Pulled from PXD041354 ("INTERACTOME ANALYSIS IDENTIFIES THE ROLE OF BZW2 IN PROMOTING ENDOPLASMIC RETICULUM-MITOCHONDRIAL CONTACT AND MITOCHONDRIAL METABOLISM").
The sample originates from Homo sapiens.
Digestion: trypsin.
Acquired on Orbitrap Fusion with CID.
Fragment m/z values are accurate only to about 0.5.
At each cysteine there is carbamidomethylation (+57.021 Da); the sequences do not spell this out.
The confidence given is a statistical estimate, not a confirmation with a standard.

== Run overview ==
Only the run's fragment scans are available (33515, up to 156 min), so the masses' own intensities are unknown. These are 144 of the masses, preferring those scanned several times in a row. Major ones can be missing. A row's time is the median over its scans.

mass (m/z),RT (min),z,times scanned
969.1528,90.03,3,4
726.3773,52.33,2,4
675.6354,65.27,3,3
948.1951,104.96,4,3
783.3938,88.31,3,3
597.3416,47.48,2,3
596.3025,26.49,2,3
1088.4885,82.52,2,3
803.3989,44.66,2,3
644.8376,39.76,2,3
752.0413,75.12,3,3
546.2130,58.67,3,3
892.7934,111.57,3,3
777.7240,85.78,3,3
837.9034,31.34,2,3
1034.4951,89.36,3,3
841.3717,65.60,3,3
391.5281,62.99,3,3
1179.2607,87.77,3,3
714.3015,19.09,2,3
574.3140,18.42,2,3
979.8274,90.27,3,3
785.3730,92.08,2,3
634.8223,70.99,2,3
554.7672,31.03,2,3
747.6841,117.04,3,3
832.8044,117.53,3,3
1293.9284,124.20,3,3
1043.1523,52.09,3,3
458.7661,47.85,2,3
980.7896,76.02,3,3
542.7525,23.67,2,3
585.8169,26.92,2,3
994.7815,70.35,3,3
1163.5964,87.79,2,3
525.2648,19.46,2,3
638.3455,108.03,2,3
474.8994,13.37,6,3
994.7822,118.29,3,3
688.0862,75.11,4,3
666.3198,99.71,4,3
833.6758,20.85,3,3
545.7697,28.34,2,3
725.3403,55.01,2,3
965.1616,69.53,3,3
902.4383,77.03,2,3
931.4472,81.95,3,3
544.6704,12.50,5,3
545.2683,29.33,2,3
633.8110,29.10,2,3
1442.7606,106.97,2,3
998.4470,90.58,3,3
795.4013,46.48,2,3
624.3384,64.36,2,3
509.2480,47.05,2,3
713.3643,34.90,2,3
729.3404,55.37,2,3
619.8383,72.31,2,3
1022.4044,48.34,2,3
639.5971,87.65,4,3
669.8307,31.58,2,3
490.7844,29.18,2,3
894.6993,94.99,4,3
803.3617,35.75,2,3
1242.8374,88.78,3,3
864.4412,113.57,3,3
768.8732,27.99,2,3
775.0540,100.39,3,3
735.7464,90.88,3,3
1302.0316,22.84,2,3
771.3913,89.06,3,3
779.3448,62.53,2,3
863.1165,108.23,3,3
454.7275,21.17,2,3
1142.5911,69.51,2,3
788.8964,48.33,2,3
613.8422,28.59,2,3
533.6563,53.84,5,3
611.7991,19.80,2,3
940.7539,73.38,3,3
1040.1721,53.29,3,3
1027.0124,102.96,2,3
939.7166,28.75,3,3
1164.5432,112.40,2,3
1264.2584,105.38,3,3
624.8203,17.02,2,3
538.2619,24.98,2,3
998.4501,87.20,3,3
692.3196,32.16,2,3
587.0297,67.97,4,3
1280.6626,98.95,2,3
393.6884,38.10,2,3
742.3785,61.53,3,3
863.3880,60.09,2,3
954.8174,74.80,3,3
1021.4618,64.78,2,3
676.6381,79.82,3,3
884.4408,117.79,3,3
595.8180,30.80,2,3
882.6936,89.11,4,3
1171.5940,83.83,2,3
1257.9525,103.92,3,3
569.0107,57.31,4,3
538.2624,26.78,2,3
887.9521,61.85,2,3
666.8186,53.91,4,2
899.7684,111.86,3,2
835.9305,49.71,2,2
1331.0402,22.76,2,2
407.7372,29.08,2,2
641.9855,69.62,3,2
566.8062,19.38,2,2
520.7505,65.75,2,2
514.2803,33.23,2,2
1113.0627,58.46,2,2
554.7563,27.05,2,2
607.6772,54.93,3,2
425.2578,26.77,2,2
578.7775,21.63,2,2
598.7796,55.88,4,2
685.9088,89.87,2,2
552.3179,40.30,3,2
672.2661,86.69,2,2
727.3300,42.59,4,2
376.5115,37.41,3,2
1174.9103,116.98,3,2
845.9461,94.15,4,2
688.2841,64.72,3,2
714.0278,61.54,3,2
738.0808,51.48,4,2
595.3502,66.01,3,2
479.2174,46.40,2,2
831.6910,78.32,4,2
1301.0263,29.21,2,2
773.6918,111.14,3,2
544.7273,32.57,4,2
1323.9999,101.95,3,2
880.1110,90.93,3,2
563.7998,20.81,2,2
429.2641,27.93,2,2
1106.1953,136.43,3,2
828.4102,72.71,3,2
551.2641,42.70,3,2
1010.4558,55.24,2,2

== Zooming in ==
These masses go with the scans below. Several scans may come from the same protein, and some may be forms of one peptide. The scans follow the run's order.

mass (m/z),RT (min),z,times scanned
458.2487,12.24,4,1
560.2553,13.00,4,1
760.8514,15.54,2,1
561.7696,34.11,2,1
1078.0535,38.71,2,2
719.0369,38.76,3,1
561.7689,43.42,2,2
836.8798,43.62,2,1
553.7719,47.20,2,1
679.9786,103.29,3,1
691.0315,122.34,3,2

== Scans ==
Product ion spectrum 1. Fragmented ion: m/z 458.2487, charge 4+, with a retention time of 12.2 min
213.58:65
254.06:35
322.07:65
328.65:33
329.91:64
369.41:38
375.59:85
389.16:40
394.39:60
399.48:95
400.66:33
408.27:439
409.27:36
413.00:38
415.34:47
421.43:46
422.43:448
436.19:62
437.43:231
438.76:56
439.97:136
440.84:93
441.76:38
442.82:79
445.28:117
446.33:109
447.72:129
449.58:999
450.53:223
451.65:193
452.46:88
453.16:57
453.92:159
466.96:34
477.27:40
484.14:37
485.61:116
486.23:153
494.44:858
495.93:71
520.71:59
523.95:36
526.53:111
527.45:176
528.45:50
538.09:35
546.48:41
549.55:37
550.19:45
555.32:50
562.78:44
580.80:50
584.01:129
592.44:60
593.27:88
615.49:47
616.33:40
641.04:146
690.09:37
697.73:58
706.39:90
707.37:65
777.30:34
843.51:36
Candidate: SR(+10.01)PLANGHPILNNNHR(+10.01)
Reliability: 99%
Protein: Ceramide synthase 2 (CERS2, Q96G23)
Assigned peaks:
213.58:65 [unknown]
254.06:35 [b2]
322.07:65 [y2]
328.65:33 [unknown]
329.91:64 [unknown]
369.41:38 [unknown]
375.59:85 [y9³⁺]
389.16:40 [unknown]
394.39:60 [unknown]
399.48:95 [unknown]
400.66:33 [unknown]
408.27:439 [unknown]
409.27:36 [unknown]
413.00:38 [unknown]
415.34:47 [unknown]
421.43:46 [unknown]
422.43:448 [b8²⁺]
436.19:62 [y3]
437.43:231 [unknown]
438.76:56 [unknown]
439.97:136 [unknown]
440.84:93 [unknown]
441.76:38 [unknown]
442.82:79 [unknown]
445.28:117 [unknown]
446.33:109 [unknown]
447.72:129 [unknown]
449.58:999 [unknown]
450.53:223 [unknown]
451.65:193 [unknown]
452.46:88 [unknown]
453.16:57 [unknown]
453.92:159 [parent-H2O⁴⁺]
466.96:34 [unknown]
477.27:40 [unknown]
484.14:37 [unknown]
485.61:116 [unknown]
486.23:153 [unknown]
494.44:858 [y8²⁺]
495.93:71 [unknown]
520.71:59 [unknown]
523.95:36 [unknown]
526.53:111 [y14³⁺]
527.45:176 [b10²⁺]
528.45:50 [unknown]
538.09:35 [unknown]
546.48:41 [unknown]
549.55:37 [unknown]
550.19:45 [y4]
555.32:50 [unknown]
562.78:44 [y9²⁺]
580.80:50 [unknown]
584.01:129 [b11²⁺]
592.44:60 [unknown]
593.27:88 [unknown]
615.49:47 [unknown]
616.33:40 [unknown]
641.04:146 [b12²⁺]
690.09:37 [unknown]
697.73:58 [unknown]
706.39:90 [b7]
707.37:65 [unknown]
777.30:34 [y6]
843.51:36 [b8]

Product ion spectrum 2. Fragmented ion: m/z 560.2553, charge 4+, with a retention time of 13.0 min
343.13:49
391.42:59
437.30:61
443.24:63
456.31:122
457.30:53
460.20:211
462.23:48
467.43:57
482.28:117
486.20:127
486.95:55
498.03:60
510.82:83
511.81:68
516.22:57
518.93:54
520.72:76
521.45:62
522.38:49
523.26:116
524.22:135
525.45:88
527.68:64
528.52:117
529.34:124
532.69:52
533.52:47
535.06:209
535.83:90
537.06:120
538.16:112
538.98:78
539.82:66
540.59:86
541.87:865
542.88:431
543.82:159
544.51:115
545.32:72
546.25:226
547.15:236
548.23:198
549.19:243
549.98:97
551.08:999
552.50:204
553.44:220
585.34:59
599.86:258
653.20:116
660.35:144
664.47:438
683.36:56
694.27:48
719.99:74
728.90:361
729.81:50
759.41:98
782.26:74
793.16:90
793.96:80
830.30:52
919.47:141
Candidate: K(+8.01)EEEEEEEEYDEGSNLK(+8.01)K(+8.01)
Reliability: 65%
Other candidates: something else, 35%
Protein: Malectin (MLEC, Q14165), if the peptide is right
Assigned peaks:
343.13:49 [unknown]
391.42:59 [unknown]
437.30:61 [unknown]
443.24:63 [unknown]
456.31:122 [b7²⁺]
457.30:53 [unknown]
460.20:211 [unknown]
462.23:48 [unknown]
467.43:57 [unknown]
482.28:117 [unknown]
486.20:127 [unknown]
486.95:55 [unknown]
498.03:60 [unknown]
510.82:83 [unknown]
511.81:68 [unknown]
516.22:57 [unknown]
518.93:54 [unknown]
520.72:76 [unknown]
521.45:62 [unknown]
522.38:49 [unknown]
523.26:116 [unknown]
524.22:135 [b4]
525.45:88 [unknown]
527.68:64 [unknown]
528.52:117 [unknown]
529.34:124 [unknown]
532.69:52 [unknown]
533.52:47 [unknown]
535.06:209 [unknown]
535.83:90 [unknown]
537.06:120 [unknown]
538.16:112 [unknown]
538.98:78 [unknown]
539.82:66 [unknown]
540.59:86 [unknown]
541.87:865 [unknown]
542.88:431 [unknown]
543.82:159 [unknown]
544.51:115 [unknown]
545.32:72 [unknown]
546.25:226 [unknown]
547.15:236 [unknown]
548.23:198 [unknown]
549.19:243 [unknown]
549.98:97 [unknown]
551.08:999 [unknown]
552.50:204 [unknown]
553.44:220 [unknown]
585.34:59 [b9²⁺]
599.86:258 [y10²⁺]
653.20:116 [b5]
660.35:144 [unknown]
664.47:438 [y11²⁺]
683.36:56 [unknown]
694.27:48 [unknown]
719.99:74 [unknown]
728.90:361 [y12²⁺]
729.81:50 [unknown]
759.41:98 [unknown]
782.26:74 [b6]
793.16:90 [unknown]
793.96:80 [unknown]
830.30:52 [unknown]
919.47:141 [unknown]

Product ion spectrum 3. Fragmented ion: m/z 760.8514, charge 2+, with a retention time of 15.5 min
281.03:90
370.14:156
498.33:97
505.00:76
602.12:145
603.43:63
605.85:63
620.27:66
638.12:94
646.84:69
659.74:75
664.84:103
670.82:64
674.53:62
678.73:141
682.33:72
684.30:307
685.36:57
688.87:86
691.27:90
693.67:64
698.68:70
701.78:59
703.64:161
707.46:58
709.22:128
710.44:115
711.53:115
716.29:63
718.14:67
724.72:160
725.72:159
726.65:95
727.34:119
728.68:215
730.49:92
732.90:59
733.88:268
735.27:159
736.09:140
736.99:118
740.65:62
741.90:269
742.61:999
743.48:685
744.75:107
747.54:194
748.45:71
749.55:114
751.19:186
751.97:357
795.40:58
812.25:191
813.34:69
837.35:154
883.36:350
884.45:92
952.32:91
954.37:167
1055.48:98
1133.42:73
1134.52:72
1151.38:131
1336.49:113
Candidate: GSFSSTAAQDAQGQR(+10.01)
Reliability: 99%
Protein: Integral membrane protein GPR180 (GPR180, Q86V85)
Assigned peaks:
281.03:90 [unknown]
370.14:156 [y3]
498.33:97 [y4]
505.00:76 [unknown]
602.12:145 [unknown]
603.43:63 [unknown]
605.85:63 [unknown]
620.27:66 [b7-H2O]
638.12:94 [b7]
646.84:69 [unknown]
659.74:75 [unknown]
664.84:103 [unknown]
670.82:64 [unknown]
674.53:62 [unknown]
678.73:141 [unknown]
682.33:72 [unknown]
684.30:307 [y6]
685.36:57 [y6 isotope]
688.87:86 [y13²⁺]
691.27:90 [b8-H2O]
693.67:64 [unknown]
698.68:70 [unknown]
701.78:59 [unknown]
703.64:161 [unknown]
707.46:58 [unknown]
709.22:128 [b8]
710.44:115 [unknown]
711.53:115 [unknown]
716.29:63 [unknown]
718.14:67 [unknown]
724.72:160 [unknown]
725.72:159 [unknown]
726.65:95 [unknown]
727.34:119 [unknown]
728.68:215 [unknown]
730.49:92 [unknown]
732.90:59 [unknown]
733.88:268 [unknown]
735.27:159 [unknown]
736.09:140 [unknown]
736.99:118 [unknown]
740.65:62 [unknown]
741.90:269 [unknown]
742.61:999 [unknown]
743.48:685 [unknown]
744.75:107 [unknown]
747.54:194 [unknown]
748.45:71 [unknown]
749.55:114 [unknown]
751.19:186 [unknown]
751.97:357 [parent-H2O²⁺]
795.40:58 [y7-NH3]
812.25:191 [y7]
813.34:69 [y7 isotope]
837.35:154 [b9]
883.36:350 [y8]
884.45:92 [y8 isotope]
952.32:91 [b10]
954.37:167 [y9]
1055.48:98 [y10]
1133.42:73 [b12-H2O]
1134.52:72 [unknown]
1151.38:131 [b12]
1336.49:113 [b14]

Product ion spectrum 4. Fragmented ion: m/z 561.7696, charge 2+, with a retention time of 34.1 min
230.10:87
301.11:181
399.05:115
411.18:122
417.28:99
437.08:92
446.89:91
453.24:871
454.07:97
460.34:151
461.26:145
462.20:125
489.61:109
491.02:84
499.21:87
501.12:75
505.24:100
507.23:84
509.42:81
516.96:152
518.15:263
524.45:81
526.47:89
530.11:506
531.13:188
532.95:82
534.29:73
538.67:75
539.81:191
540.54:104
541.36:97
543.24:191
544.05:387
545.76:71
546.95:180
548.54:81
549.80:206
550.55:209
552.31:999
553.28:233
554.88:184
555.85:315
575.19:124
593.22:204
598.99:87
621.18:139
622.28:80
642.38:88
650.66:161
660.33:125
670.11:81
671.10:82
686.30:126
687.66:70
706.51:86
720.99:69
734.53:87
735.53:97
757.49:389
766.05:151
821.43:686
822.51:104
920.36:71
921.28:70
Candidate: SMFAGVPTM(+15.99)R(+10.01)
Reliability: 35%
Other candidates: something else, 65%
Protein: Surfeit locus protein 4 (SURF4, O15260), if the peptide is right
Assigned peaks:
230.10:87 [unknown]
301.11:181 [unknown]
399.05:115 [unknown]
411.18:122 [unknown]
417.28:99 [unknown]
437.08:92 [b4]
446.89:91 [unknown]
453.24:871 [unknown]
454.07:97 [unknown]
460.34:151 [unknown]
461.26:145 [unknown]
462.20:125 [unknown]
489.61:109 [unknown]
491.02:84 [unknown]
499.21:87 [unknown]
501.12:75 [unknown]
505.24:100 [unknown]
507.23:84 [unknown]
509.42:81 [unknown]
516.96:152 [unknown]
518.15:263 [unknown]
524.45:81 [unknown]
526.47:89 [unknown]
530.11:506 [y4]
531.13:188 [y4 isotope]
532.95:82 [unknown]
534.29:73 [unknown]
538.67:75 [unknown]
539.81:191 [unknown]
540.54:104 [unknown]
541.36:97 [unknown]
543.24:191 [unknown]
544.05:387 [unknown]
545.76:71 [unknown]
546.95:180 [unknown]
548.54:81 [unknown]
549.80:206 [unknown]
550.55:209 [unknown]
552.31:999 [parent-H2O²⁺]
553.28:233 [unknown]
554.88:184 [unknown]
555.85:315 [unknown]
575.19:124 [b6-H2O]
593.22:204 [b6]
598.99:87 [unknown]
621.18:139 [unknown]
622.28:80 [unknown]
642.38:88 [unknown]
650.66:161 [unknown]
660.33:125 [unknown]
670.11:81 [unknown]
671.10:82 [unknown]
686.30:126 [y6]
687.66:70 [unknown]
706.51:86 [unknown]
720.99:69 [unknown]
734.53:87 [unknown]
735.53:97 [unknown]
757.49:389 [y7]
766.05:151 [unknown]
821.43:686 [unknown]
822.51:104 [unknown]
920.36:71 [b9-H2O]
921.28:70 [unknown]

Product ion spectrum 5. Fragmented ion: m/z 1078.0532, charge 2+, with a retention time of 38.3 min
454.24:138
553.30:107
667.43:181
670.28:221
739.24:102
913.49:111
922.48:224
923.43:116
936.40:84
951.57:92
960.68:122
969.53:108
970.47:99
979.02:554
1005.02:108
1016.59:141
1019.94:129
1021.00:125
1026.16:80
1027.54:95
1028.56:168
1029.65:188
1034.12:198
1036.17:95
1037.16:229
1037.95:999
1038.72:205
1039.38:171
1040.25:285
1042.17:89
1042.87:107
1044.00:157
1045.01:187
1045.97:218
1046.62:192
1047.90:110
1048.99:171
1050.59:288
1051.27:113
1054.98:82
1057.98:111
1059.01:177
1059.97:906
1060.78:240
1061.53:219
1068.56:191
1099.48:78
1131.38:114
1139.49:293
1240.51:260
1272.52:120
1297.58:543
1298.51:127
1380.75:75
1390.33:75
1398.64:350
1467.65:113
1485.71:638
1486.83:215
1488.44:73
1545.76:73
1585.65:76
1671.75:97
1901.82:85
Candidate: VVLGDSVSTGTTDQQGGVAEVK(+8.01)
Reliability: 99%
Protein: Guided entry of tail-anchored proteins factor CAMLG (CAMLG, P49069)
Assigned peaks:
454.24:138 [y4]
553.30:107 [y5]
667.43:181 [y7]
670.28:221 [b7]
739.24:102 [unknown]
913.49:111 [y19-H2O²⁺]
922.48:224 [y19²⁺]
923.43:116 [y9]
936.40:84 [unknown]
951.57:92 [unknown]
960.68:122 [unknown]
969.53:108 [unknown]
970.47:99 [unknown]
979.02:554 [y20²⁺]
1005.02:108 [unknown]
1016.59:141 [b11]
1019.94:129 [unknown]
1021.00:125 [unknown]
1026.16:80 [unknown]
1027.54:95 [unknown]
1028.56:168 [y21²⁺]
1029.65:188 [unknown]
1034.12:198 [unknown]
1036.17:95 [unknown]
1037.16:229 [unknown]
1037.95:999 [unknown]
1038.72:205 [unknown]
1039.38:171 [unknown]
1040.25:285 [unknown]
1042.17:89 [unknown]
1042.87:107 [unknown]
1044.00:157 [unknown]
1045.01:187 [unknown]
1045.97:218 [unknown]
1046.62:192 [unknown]
1047.90:110 [unknown]
1048.99:171 [unknown]
1050.59:288 [unknown]
1051.27:113 [unknown]
1054.98:82 [unknown]
1057.98:111 [unknown]
1059.01:177 [unknown]
1059.97:906 [unknown]
1060.78:240 [unknown]
1061.53:219 [unknown]
1068.56:191 [unknown]
1099.48:78 [b12-H2O]
1131.38:114 [unknown]
1139.49:293 [y11]
1240.51:260 [y12]
1272.52:120 [unknown]
1297.58:543 [y13]
1298.51:127 [y13 isotope]
1380.75:75 [y14-H2O]
1390.33:75 [unknown]
1398.64:350 [y14]
1467.65:113 [y15-H2O]
1485.71:638 [y15]
1486.83:215 [y15 isotope]
1488.44:73 [unknown]
1545.76:73 [b16]
1585.65:76 [b17-NH3]
1671.75:97 [y17]
1901.82:85 [b20]

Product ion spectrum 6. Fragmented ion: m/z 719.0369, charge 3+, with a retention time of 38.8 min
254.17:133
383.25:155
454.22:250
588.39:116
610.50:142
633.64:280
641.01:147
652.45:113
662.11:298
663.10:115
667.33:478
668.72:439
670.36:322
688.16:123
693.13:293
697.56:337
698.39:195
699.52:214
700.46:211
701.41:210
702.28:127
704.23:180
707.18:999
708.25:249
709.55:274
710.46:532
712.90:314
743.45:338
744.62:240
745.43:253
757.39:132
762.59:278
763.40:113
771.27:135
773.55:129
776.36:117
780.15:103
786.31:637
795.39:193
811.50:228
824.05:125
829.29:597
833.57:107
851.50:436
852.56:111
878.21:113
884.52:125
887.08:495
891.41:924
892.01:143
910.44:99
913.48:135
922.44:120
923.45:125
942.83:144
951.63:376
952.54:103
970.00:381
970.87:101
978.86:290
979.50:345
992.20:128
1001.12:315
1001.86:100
Same neutral mass as scan 5, at another charge and at about the same time. Recurring here: that scan's b7, y4, y7, y9, y19²⁺ and y20²⁺.
Candidate: VVLGDSVSTGTTDQQGGVAEVK(+8.01)
Reliability: 99%
Protein: Guided entry of tail-anchored proteins factor CAMLG (CAMLG, P49069)
Assigned peaks:
254.17:133 [y2]
383.25:155 [y3]
454.22:250 [y4]
588.39:116 [unknown]
610.50:142 [y6]
633.64:280 [unknown]
641.01:147 [unknown]
652.45:113 [unknown]
662.11:298 [unknown]
663.10:115 [unknown]
667.33:478 [y7]
668.72:439 [unknown]
670.36:322 [b7]
688.16:123 [unknown]
693.13:293 [unknown]
697.56:337 [unknown]
698.39:195 [unknown]
699.52:214 [unknown]
700.46:211 [unknown]
701.41:210 [unknown]
702.28:127 [unknown]
704.23:180 [unknown]
707.18:999 [unknown]
708.25:249 [unknown]
709.55:274 [unknown]
710.46:532 [unknown]
712.90:314 [parent-H2O³⁺]
743.45:338 [y15²⁺]
744.62:240 [unknown]
745.43:253 [unknown]
757.39:132 [b8]
762.59:278 [unknown]
763.40:113 [unknown]
771.27:135 [unknown]
773.55:129 [b16²⁺]
776.36:117 [unknown]
780.15:103 [unknown]
786.31:637 [unknown]
795.39:193 [y8]
811.50:228 [unknown]
824.05:125 [unknown]
829.29:597 [unknown]
833.57:107 [unknown]
851.50:436 [b18²⁺]
852.56:111 [unknown]
878.21:113 [unknown]
884.52:125 [unknown]
887.08:495 [b19²⁺]
891.41:924 [unknown]
892.01:143 [unknown]
910.44:99 [unknown]
913.48:135 [unknown]
922.44:120 [y19²⁺]
923.45:125 [y9]
942.83:144 [unknown]
951.63:376 [b20²⁺]
952.54:103 [unknown]
970.00:381 [unknown]
970.87:101 [unknown]
978.86:290 [y20²⁺]
979.50:345 [unknown]
992.20:128 [unknown]
1001.12:315 [b21²⁺]
1001.86:100 [unknown]

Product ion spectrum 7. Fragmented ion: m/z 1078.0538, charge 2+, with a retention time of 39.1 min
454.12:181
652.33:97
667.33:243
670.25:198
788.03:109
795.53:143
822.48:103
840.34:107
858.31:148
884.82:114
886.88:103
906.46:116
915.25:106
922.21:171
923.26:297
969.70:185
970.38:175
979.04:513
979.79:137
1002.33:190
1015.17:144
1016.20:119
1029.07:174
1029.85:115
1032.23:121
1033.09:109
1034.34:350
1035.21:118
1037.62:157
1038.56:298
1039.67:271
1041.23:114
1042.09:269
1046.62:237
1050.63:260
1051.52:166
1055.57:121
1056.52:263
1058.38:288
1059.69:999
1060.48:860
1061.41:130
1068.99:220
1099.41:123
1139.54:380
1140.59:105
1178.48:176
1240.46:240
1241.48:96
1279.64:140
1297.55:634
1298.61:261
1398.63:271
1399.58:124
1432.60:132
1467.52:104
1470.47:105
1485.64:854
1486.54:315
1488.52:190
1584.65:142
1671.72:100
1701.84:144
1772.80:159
Same precursor as scan 5. Shared peaks include scan 5's y7, y11, y12, y13, y14, y15, y17 and y20²⁺.
Candidate: VVLGDSVSTGTTDQQGGVAEVK(+8.01)
Reliability: 99%
Protein: Guided entry of tail-anchored proteins factor CAMLG (CAMLG, P49069)
Assigned peaks:
454.12:181 [y4]
652.33:97 [b7-H2O]
667.33:243 [y7]
670.25:198 [b7]
788.03:109 [unknown]
795.53:143 [unknown]
822.48:103 [unknown]
840.34:107 [b9-H2O]
858.31:148 [b9]
884.82:114 [unknown]
886.88:103 [unknown]
906.46:116 [y9-NH3]
915.25:106 [b10]
922.21:171 [unknown]
923.26:297 [unknown]
969.70:185 [unknown]
970.38:175 [unknown]
979.04:513 [y20²⁺]
979.79:137 [unknown]
1002.33:190 [unknown]
1015.17:144 [unknown]
1016.20:119 [unknown]
1029.07:174 [unknown]
1029.85:115 [unknown]
1032.23:121 [unknown]
1033.09:109 [unknown]
1034.34:350 [unknown]
1035.21:118 [unknown]
1037.62:157 [unknown]
1038.56:298 [y10]
1039.67:271 [unknown]
1041.23:114 [unknown]
1042.09:269 [unknown]
1046.62:237 [unknown]
1050.63:260 [unknown]
1051.52:166 [unknown]
1055.57:121 [unknown]
1056.52:263 [unknown]
1058.38:288 [unknown]
1059.69:999 [unknown]
1060.48:860 [unknown]
1061.41:130 [unknown]
1068.99:220 [parent-H2O²⁺]
1099.41:123 [b12-H2O]
1139.54:380 [y11]
1140.59:105 [y11 isotope]
1178.48:176 [unknown]
1240.46:240 [y12]
1241.48:96 [y12 isotope]
1279.64:140 [unknown]
1297.55:634 [y13]
1298.61:261 [y13 isotope]
1398.63:271 [y14]
1399.58:124 [y14 isotope]
1432.60:132 [unknown]
1467.52:104 [unknown]
1470.47:105 [unknown]
1485.64:854 [y15]
1486.54:315 [y15 isotope]
1488.52:190 [b15]
1584.65:142 [y16 or b17-H2O]
1671.72:100 [y17]
1701.84:144 [b18]
1772.80:159 [b19]

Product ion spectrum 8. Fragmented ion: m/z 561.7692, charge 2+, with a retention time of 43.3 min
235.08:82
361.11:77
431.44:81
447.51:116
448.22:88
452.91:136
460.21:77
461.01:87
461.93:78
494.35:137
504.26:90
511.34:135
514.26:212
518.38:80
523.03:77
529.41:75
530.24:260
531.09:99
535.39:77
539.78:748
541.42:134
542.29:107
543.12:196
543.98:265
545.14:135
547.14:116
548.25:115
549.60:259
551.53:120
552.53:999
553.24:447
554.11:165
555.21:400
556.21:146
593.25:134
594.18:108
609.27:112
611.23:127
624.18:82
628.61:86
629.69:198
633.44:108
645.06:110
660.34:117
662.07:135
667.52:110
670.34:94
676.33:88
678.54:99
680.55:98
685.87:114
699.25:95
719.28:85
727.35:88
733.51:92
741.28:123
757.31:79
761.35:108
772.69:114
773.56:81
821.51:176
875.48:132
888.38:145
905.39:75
Candidate: SM(+15.99)FAGVPTMR(+10.01)
Reliability: 90%
Other candidates: SMFAGVPTM(+15.99)R(+10.01), 10%
The fragments leave the site open.
Protein: Surfeit locus protein 4 (SURF4, O15260)
Assigned peaks for the leading candidate:
235.08:82 [b2]
361.11:77 [unknown]
431.44:81 [unknown]
447.51:116 [unknown]
448.22:88 [unknown]
452.91:136 [b4]
460.21:77 [unknown]
461.01:87 [unknown]
461.93:78 [unknown]
494.35:137 [unknown]
504.26:90 [unknown]
511.34:135 [unknown]
514.26:212 [y4]
518.38:80 [y9²⁺]
523.03:77 [unknown]
529.41:75 [unknown]
530.24:260 [unknown]
531.09:99 [unknown]
535.39:77 [unknown]
539.78:748 [unknown]
541.42:134 [unknown]
542.29:107 [unknown]
543.12:196 [unknown]
543.98:265 [unknown]
545.14:135 [unknown]
547.14:116 [unknown]
548.25:115 [unknown]
549.60:259 [unknown]
551.53:120 [unknown]
552.53:999 [parent-H2O²⁺]
553.24:447 [unknown]
554.11:165 [unknown]
555.21:400 [unknown]
556.21:146 [unknown]
593.25:134 [unknown]
594.18:108 [unknown]
609.27:112 [b6]
611.23:127 [unknown]
624.18:82 [unknown]
628.61:86 [unknown]
629.69:198 [unknown]
633.44:108 [unknown]
645.06:110 [unknown]
660.34:117 [unknown]
662.07:135 [unknown]
667.52:110 [unknown]
670.34:94 [y6]
676.33:88 [unknown]
678.54:99 [unknown]
680.55:98 [unknown]
685.87:114 [unknown]
699.25:95 [unknown]
719.28:85 [unknown]
727.35:88 [unknown]
733.51:92 [unknown]
741.28:123 [y7]
757.31:79 [unknown]
761.35:108 [unknown]
772.69:114 [unknown]
773.56:81 [unknown]
821.51:176 [unknown]
875.48:132 [unknown]
888.38:145 [y8]
905.39:75 [unknown]

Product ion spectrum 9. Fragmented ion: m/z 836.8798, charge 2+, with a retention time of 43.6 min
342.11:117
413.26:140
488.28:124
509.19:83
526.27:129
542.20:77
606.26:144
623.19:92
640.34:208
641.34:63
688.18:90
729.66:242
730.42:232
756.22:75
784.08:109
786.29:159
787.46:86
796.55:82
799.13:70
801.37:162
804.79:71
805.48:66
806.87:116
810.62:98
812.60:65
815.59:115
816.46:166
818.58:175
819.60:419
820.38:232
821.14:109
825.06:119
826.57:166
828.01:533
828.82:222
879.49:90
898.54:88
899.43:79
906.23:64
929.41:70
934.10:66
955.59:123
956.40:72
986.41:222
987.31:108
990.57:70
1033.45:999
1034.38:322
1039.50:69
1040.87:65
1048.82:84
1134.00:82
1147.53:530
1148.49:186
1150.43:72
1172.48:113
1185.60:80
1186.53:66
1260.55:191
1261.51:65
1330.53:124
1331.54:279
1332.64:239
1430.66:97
Candidate: DVQGTDASLDEELDR(+10.01)
Reliability: 99%
Protein: Stomatin-like protein 2, mitochondrial (STOML2, Q9UJZ1)
Assigned peaks:
342.11:117 [unknown]
413.26:140 [y3]
488.28:124 [unknown]
509.19:83 [unknown]
526.27:129 [unknown]
542.20:77 [y4]
606.26:144 [unknown]
623.19:92 [unknown]
640.34:208 [unknown]
641.34:63 [unknown]
688.18:90 [unknown]
729.66:242 [unknown]
730.42:232 [unknown]
756.22:75 [b8-H2O]
784.08:109 [unknown]
786.29:159 [y6]
787.46:86 [y6 isotope]
796.55:82 [unknown]
799.13:70 [unknown]
801.37:162 [unknown]
804.79:71 [unknown]
805.48:66 [unknown]
806.87:116 [unknown]
810.62:98 [unknown]
812.60:65 [unknown]
815.59:115 [unknown]
816.46:166 [unknown]
818.58:175 [unknown]
819.60:419 [unknown]
820.38:232 [unknown]
821.14:109 [unknown]
825.06:119 [unknown]
826.57:166 [unknown]
828.01:533 [parent-H2O²⁺]
828.82:222 [unknown]
879.49:90 [unknown]
898.54:88 [unknown]
899.43:79 [unknown]
906.23:64 [unknown]
929.41:70 [unknown]
934.10:66 [unknown]
955.59:123 [unknown]
956.40:72 [unknown]
986.41:222 [y8]
987.31:108 [y8 isotope]
990.57:70 [unknown]
1033.45:999 [unknown]
1034.38:322 [unknown]
1039.50:69 [y9-H2O]
1040.87:65 [unknown]
1048.82:84 [unknown]
1134.00:82 [unknown]
1147.53:530 [unknown]
1148.49:186 [unknown]
1150.43:72 [unknown]
1172.48:113 [y10]
1185.60:80 [unknown]
1186.53:66 [unknown]
1260.55:191 [b12]
1261.51:65 [b12 isotope]
1330.53:124 [y12]
1331.54:279 [unknown]
1332.64:239 [unknown]
1430.66:97 [unknown]

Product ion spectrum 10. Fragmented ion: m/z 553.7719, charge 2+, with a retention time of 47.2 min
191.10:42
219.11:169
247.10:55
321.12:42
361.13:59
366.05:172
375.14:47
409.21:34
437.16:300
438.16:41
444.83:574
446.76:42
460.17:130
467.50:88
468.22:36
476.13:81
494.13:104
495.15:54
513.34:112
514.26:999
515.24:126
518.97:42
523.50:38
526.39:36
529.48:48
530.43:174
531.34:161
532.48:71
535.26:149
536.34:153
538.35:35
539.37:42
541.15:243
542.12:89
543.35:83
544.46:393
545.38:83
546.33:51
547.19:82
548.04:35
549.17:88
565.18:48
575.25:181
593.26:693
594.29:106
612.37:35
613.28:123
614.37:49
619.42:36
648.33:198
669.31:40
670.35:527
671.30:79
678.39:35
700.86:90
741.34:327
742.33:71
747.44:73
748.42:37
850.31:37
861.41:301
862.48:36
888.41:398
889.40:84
Compared with scan 8, the neutral mass is about 15.99 Da lighter. Recurring here: that scan's y4, y6, y7 and y8. Moved by the same mass: scan 8's b2 to 219.11, b4 to 437.16, b6 to 593.26.
Candidate: SMFAGVPTMR(+10.01)
Reliability: 99%
Protein: Surfeit locus protein 4 (SURF4, O15260)
Assigned peaks:
191.10:42 [a2]
219.11:169 [b2]
247.10:55 [unknown]
321.12:42 [unknown]
361.13:59 [unknown]
366.05:172 [b3]
375.14:47 [unknown]
409.21:34 [a4]
437.16:300 [b4]
438.16:41 [b4 isotope]
444.83:574 [y8²⁺]
446.76:42 [unknown]
460.17:130 [unknown]
467.50:88 [unknown]
468.22:36 [unknown]
476.13:81 [b5-H2O]
494.13:104 [b5]
495.15:54 [unknown]
513.34:112 [unknown]
514.26:999 [y4]
515.24:126 [y4 isotope]
518.97:42 [unknown]
523.50:38 [unknown]
526.39:36 [unknown]
529.48:48 [unknown]
530.43:174 [unknown]
531.34:161 [unknown]
532.48:71 [unknown]
535.26:149 [unknown]
536.34:153 [unknown]
538.35:35 [unknown]
539.37:42 [unknown]
541.15:243 [unknown]
542.12:89 [unknown]
543.35:83 [unknown]
544.46:393 [parent-H2O²⁺]
545.38:83 [unknown]
546.33:51 [unknown]
547.19:82 [unknown]
548.04:35 [unknown]
549.17:88 [unknown]
565.18:48 [unknown]
575.25:181 [b6-H2O]
593.26:693 [b6]
594.29:106 [b6 isotope]
612.37:35 [unknown]
613.28:123 [y5]
614.37:49 [y5 isotope]
619.42:36 [unknown]
648.33:198 [unknown]
669.31:40 [unknown]
670.35:527 [y6]
671.30:79 [y6 isotope]
678.39:35 [unknown]
700.86:90 [unknown]
741.34:327 [y7]
742.33:71 [y7 isotope]
747.44:73 [unknown]
748.42:37 [unknown]
850.31:37 [unknown]
861.41:301 [unknown]
862.48:36 [unknown]
888.41:398 [y8]
889.40:84 [y8 isotope]

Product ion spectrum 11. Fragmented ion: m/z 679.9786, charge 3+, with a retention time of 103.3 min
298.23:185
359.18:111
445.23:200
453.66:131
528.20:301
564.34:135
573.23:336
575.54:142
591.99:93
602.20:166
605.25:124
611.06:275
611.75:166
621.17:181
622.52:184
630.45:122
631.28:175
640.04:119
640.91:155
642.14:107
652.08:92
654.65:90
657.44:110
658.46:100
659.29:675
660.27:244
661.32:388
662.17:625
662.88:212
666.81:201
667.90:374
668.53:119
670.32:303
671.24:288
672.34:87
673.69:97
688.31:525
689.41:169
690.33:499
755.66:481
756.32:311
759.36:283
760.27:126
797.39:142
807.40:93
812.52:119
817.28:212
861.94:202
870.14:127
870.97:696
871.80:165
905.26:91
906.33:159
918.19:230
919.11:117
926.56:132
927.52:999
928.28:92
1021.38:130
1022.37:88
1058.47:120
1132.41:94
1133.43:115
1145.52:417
Candidate: GQNDLMGTAEDFADQFLR(+10.01)
Reliability: 99%
Protein: Surfeit locus protein 4 (SURF4, O15260)
Assigned peaks:
298.23:185 [y2]
359.18:111 [unknown]
445.23:200 [y3]
453.66:131 [y7²⁺]
528.20:301 [b5]
564.34:135 [unknown]
573.23:336 [y4]
575.54:142 [unknown]
591.99:93 [unknown]
602.20:166 [unknown]
605.25:124 [unknown]
611.06:275 [unknown]
611.75:166 [y10²⁺]
621.17:181 [unknown]
622.52:184 [unknown]
630.45:122 [unknown]
631.28:175 [a6 or b12-H2O²⁺]
640.04:119 [unknown]
640.91:155 [unknown]
642.14:107 [unknown]
652.08:92 [unknown]
654.65:90 [unknown]
657.44:110 [unknown]
658.46:100 [unknown]
659.29:675 [b6]
660.27:244 [b6 isotope]
661.32:388 [unknown]
662.17:625 [y11²⁺]
662.88:212 [unknown]
666.81:201 [b13-H2O²⁺]
667.90:374 [unknown]
668.53:119 [unknown]
670.32:303 [y5-H2O]
671.24:288 [unknown]
672.34:87 [unknown]
673.69:97 [unknown]
688.31:525 [y5]
689.41:169 [y5 isotope]
690.33:499 [y12²⁺]
755.66:481 [y13²⁺]
756.32:311 [unknown]
759.36:283 [y6]
760.27:126 [y6 isotope]
797.39:142 [b15²⁺]
807.40:93 [unknown]
812.52:119 [y14²⁺]
817.28:212 [b8]
861.94:202 [unknown]
870.14:127 [y15²⁺]
870.97:696 [b16²⁺]
871.80:165 [unknown]
905.26:91 [unknown]
906.33:159 [y7]
918.19:230 [unknown]
919.11:117 [unknown]
926.56:132 [unknown]
927.52:999 [b17²⁺]
928.28:92 [unknown]
1021.38:130 [y8]
1022.37:88 [y8 isotope]
1058.47:120 [unknown]
1132.41:94 [b11]
1133.43:115 [y9-NH3]
1145.52:417 [unknown]

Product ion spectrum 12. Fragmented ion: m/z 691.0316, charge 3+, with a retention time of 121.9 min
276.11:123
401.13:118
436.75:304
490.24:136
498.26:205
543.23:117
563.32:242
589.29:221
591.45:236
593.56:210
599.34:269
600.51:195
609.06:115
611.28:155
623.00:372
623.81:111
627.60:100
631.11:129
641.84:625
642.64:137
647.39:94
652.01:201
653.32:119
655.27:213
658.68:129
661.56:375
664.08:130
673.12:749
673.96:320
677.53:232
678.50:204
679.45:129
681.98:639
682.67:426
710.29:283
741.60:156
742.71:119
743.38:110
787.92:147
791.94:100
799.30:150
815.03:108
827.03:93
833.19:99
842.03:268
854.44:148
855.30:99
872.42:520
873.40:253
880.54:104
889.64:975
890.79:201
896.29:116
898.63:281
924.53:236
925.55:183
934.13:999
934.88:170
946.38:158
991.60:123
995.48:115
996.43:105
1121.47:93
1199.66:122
Candidate: QITSISIEPGVEVEVTIADA
Reliability: 90%
Protein: Small ribosomal subunit protein uS10 (RPS20, P60866)
Assigned peaks:
276.11:123 [y3]
401.13:118 [unknown]
436.75:304 [b8²⁺]
490.24:136 [y5]
498.26:205 [unknown]
543.23:117 [b5]
563.32:242 [b11²⁺]
589.29:221 [y6]
591.45:236 [unknown]
593.56:210 [unknown]
599.34:269 [unknown]
600.51:195 [unknown]
609.06:115 [unknown]
611.28:155 [unknown]
623.00:372 [unknown]
623.81:111 [unknown]
627.60:100 [unknown]
631.11:129 [unknown]
641.84:625 [unknown]
642.64:137 [unknown]
647.39:94 [unknown]
652.01:201 [unknown]
653.32:119 [unknown]
655.27:213 [unknown]
658.68:129 [unknown]
661.56:375 [unknown]
664.08:130 [unknown]
673.12:749 [unknown]
673.96:320 [unknown]
677.53:232 [b13²⁺]
678.50:204 [unknown]
679.45:129 [unknown]
681.98:639 [unknown]
682.67:426 [unknown]
710.29:283 [unknown]
741.60:156 [unknown]
742.71:119 [unknown]
743.38:110 [b7]
787.92:147 [unknown]
791.94:100 [unknown]
799.30:150 [unknown]
815.03:108 [unknown]
827.03:93 [unknown]
833.19:99 [b16-H2O²⁺]
842.03:268 [b16²⁺]
854.44:148 [b8-H2O]
855.30:99 [b8-H2O isotope]
872.42:520 [b8]
873.40:253 [b8 isotope]
880.54:104 [unknown]
889.64:975 [b17-H2O²⁺]
890.79:201 [unknown]
896.29:116 [unknown]
898.63:281 [b17²⁺]
924.53:236 [unknown]
925.55:183 [unknown]
934.13:999 [b18²⁺]
934.88:170 [unknown]
946.38:158 [y9]
991.60:123 [b19²⁺]
995.48:115 [unknown]
996.43:105 [unknown]
1121.47:93 [unknown]
1199.66:122 [y12]

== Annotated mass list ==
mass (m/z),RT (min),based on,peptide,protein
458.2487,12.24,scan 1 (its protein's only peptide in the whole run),SR(+10.01)PLANGHPILNNNHR(+10.01),CERS2 (rests on one peptide)
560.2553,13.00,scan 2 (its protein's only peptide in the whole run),K(+8.01)EEEEEEEEYDEGSNLK(+8.01)K(+8.01) (uncertain),"MLEC, if the peptide is right (rests on one peptide)"
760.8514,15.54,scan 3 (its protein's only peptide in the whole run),GSFSSTAAQDAQGQR(+10.01),GPR180 (rests on one peptide)
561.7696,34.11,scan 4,SMFAGVPTM(+15.99)R(+10.01) (only a guess),"SURF4, if the peptide is right"
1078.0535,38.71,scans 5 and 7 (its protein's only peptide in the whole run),VVLGDSVSTGTTDQQGGVAEVK(+8.01),CAMLG (rests on one peptide)
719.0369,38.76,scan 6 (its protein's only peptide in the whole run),VVLGDSVSTGTTDQQGGVAEVK(+8.01),CAMLG (rests on one peptide)
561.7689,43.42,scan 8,SM(+15.99)FAGVPTMR(+10.01) (site uncertain),SURF4
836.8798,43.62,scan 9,DVQGTDASLDEELDR(+10.01),STOML2
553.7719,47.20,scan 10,SMFAGVPTMR(+10.01),SURF4
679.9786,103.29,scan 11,GQNDLMGTAEDFADQFLR(+10.01),SURF4
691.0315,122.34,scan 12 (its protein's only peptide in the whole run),QITSISIEPGVEVEVTIADA,RPS20 (rests on one peptide)

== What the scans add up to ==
- Scans 8, 10 and 11: 2 peptides of Surfeit locus protein 4 (SURF4, O15260). These scans cover residues 2-19 and 140-149 of its 269 residues. Scan 4 may belong here too.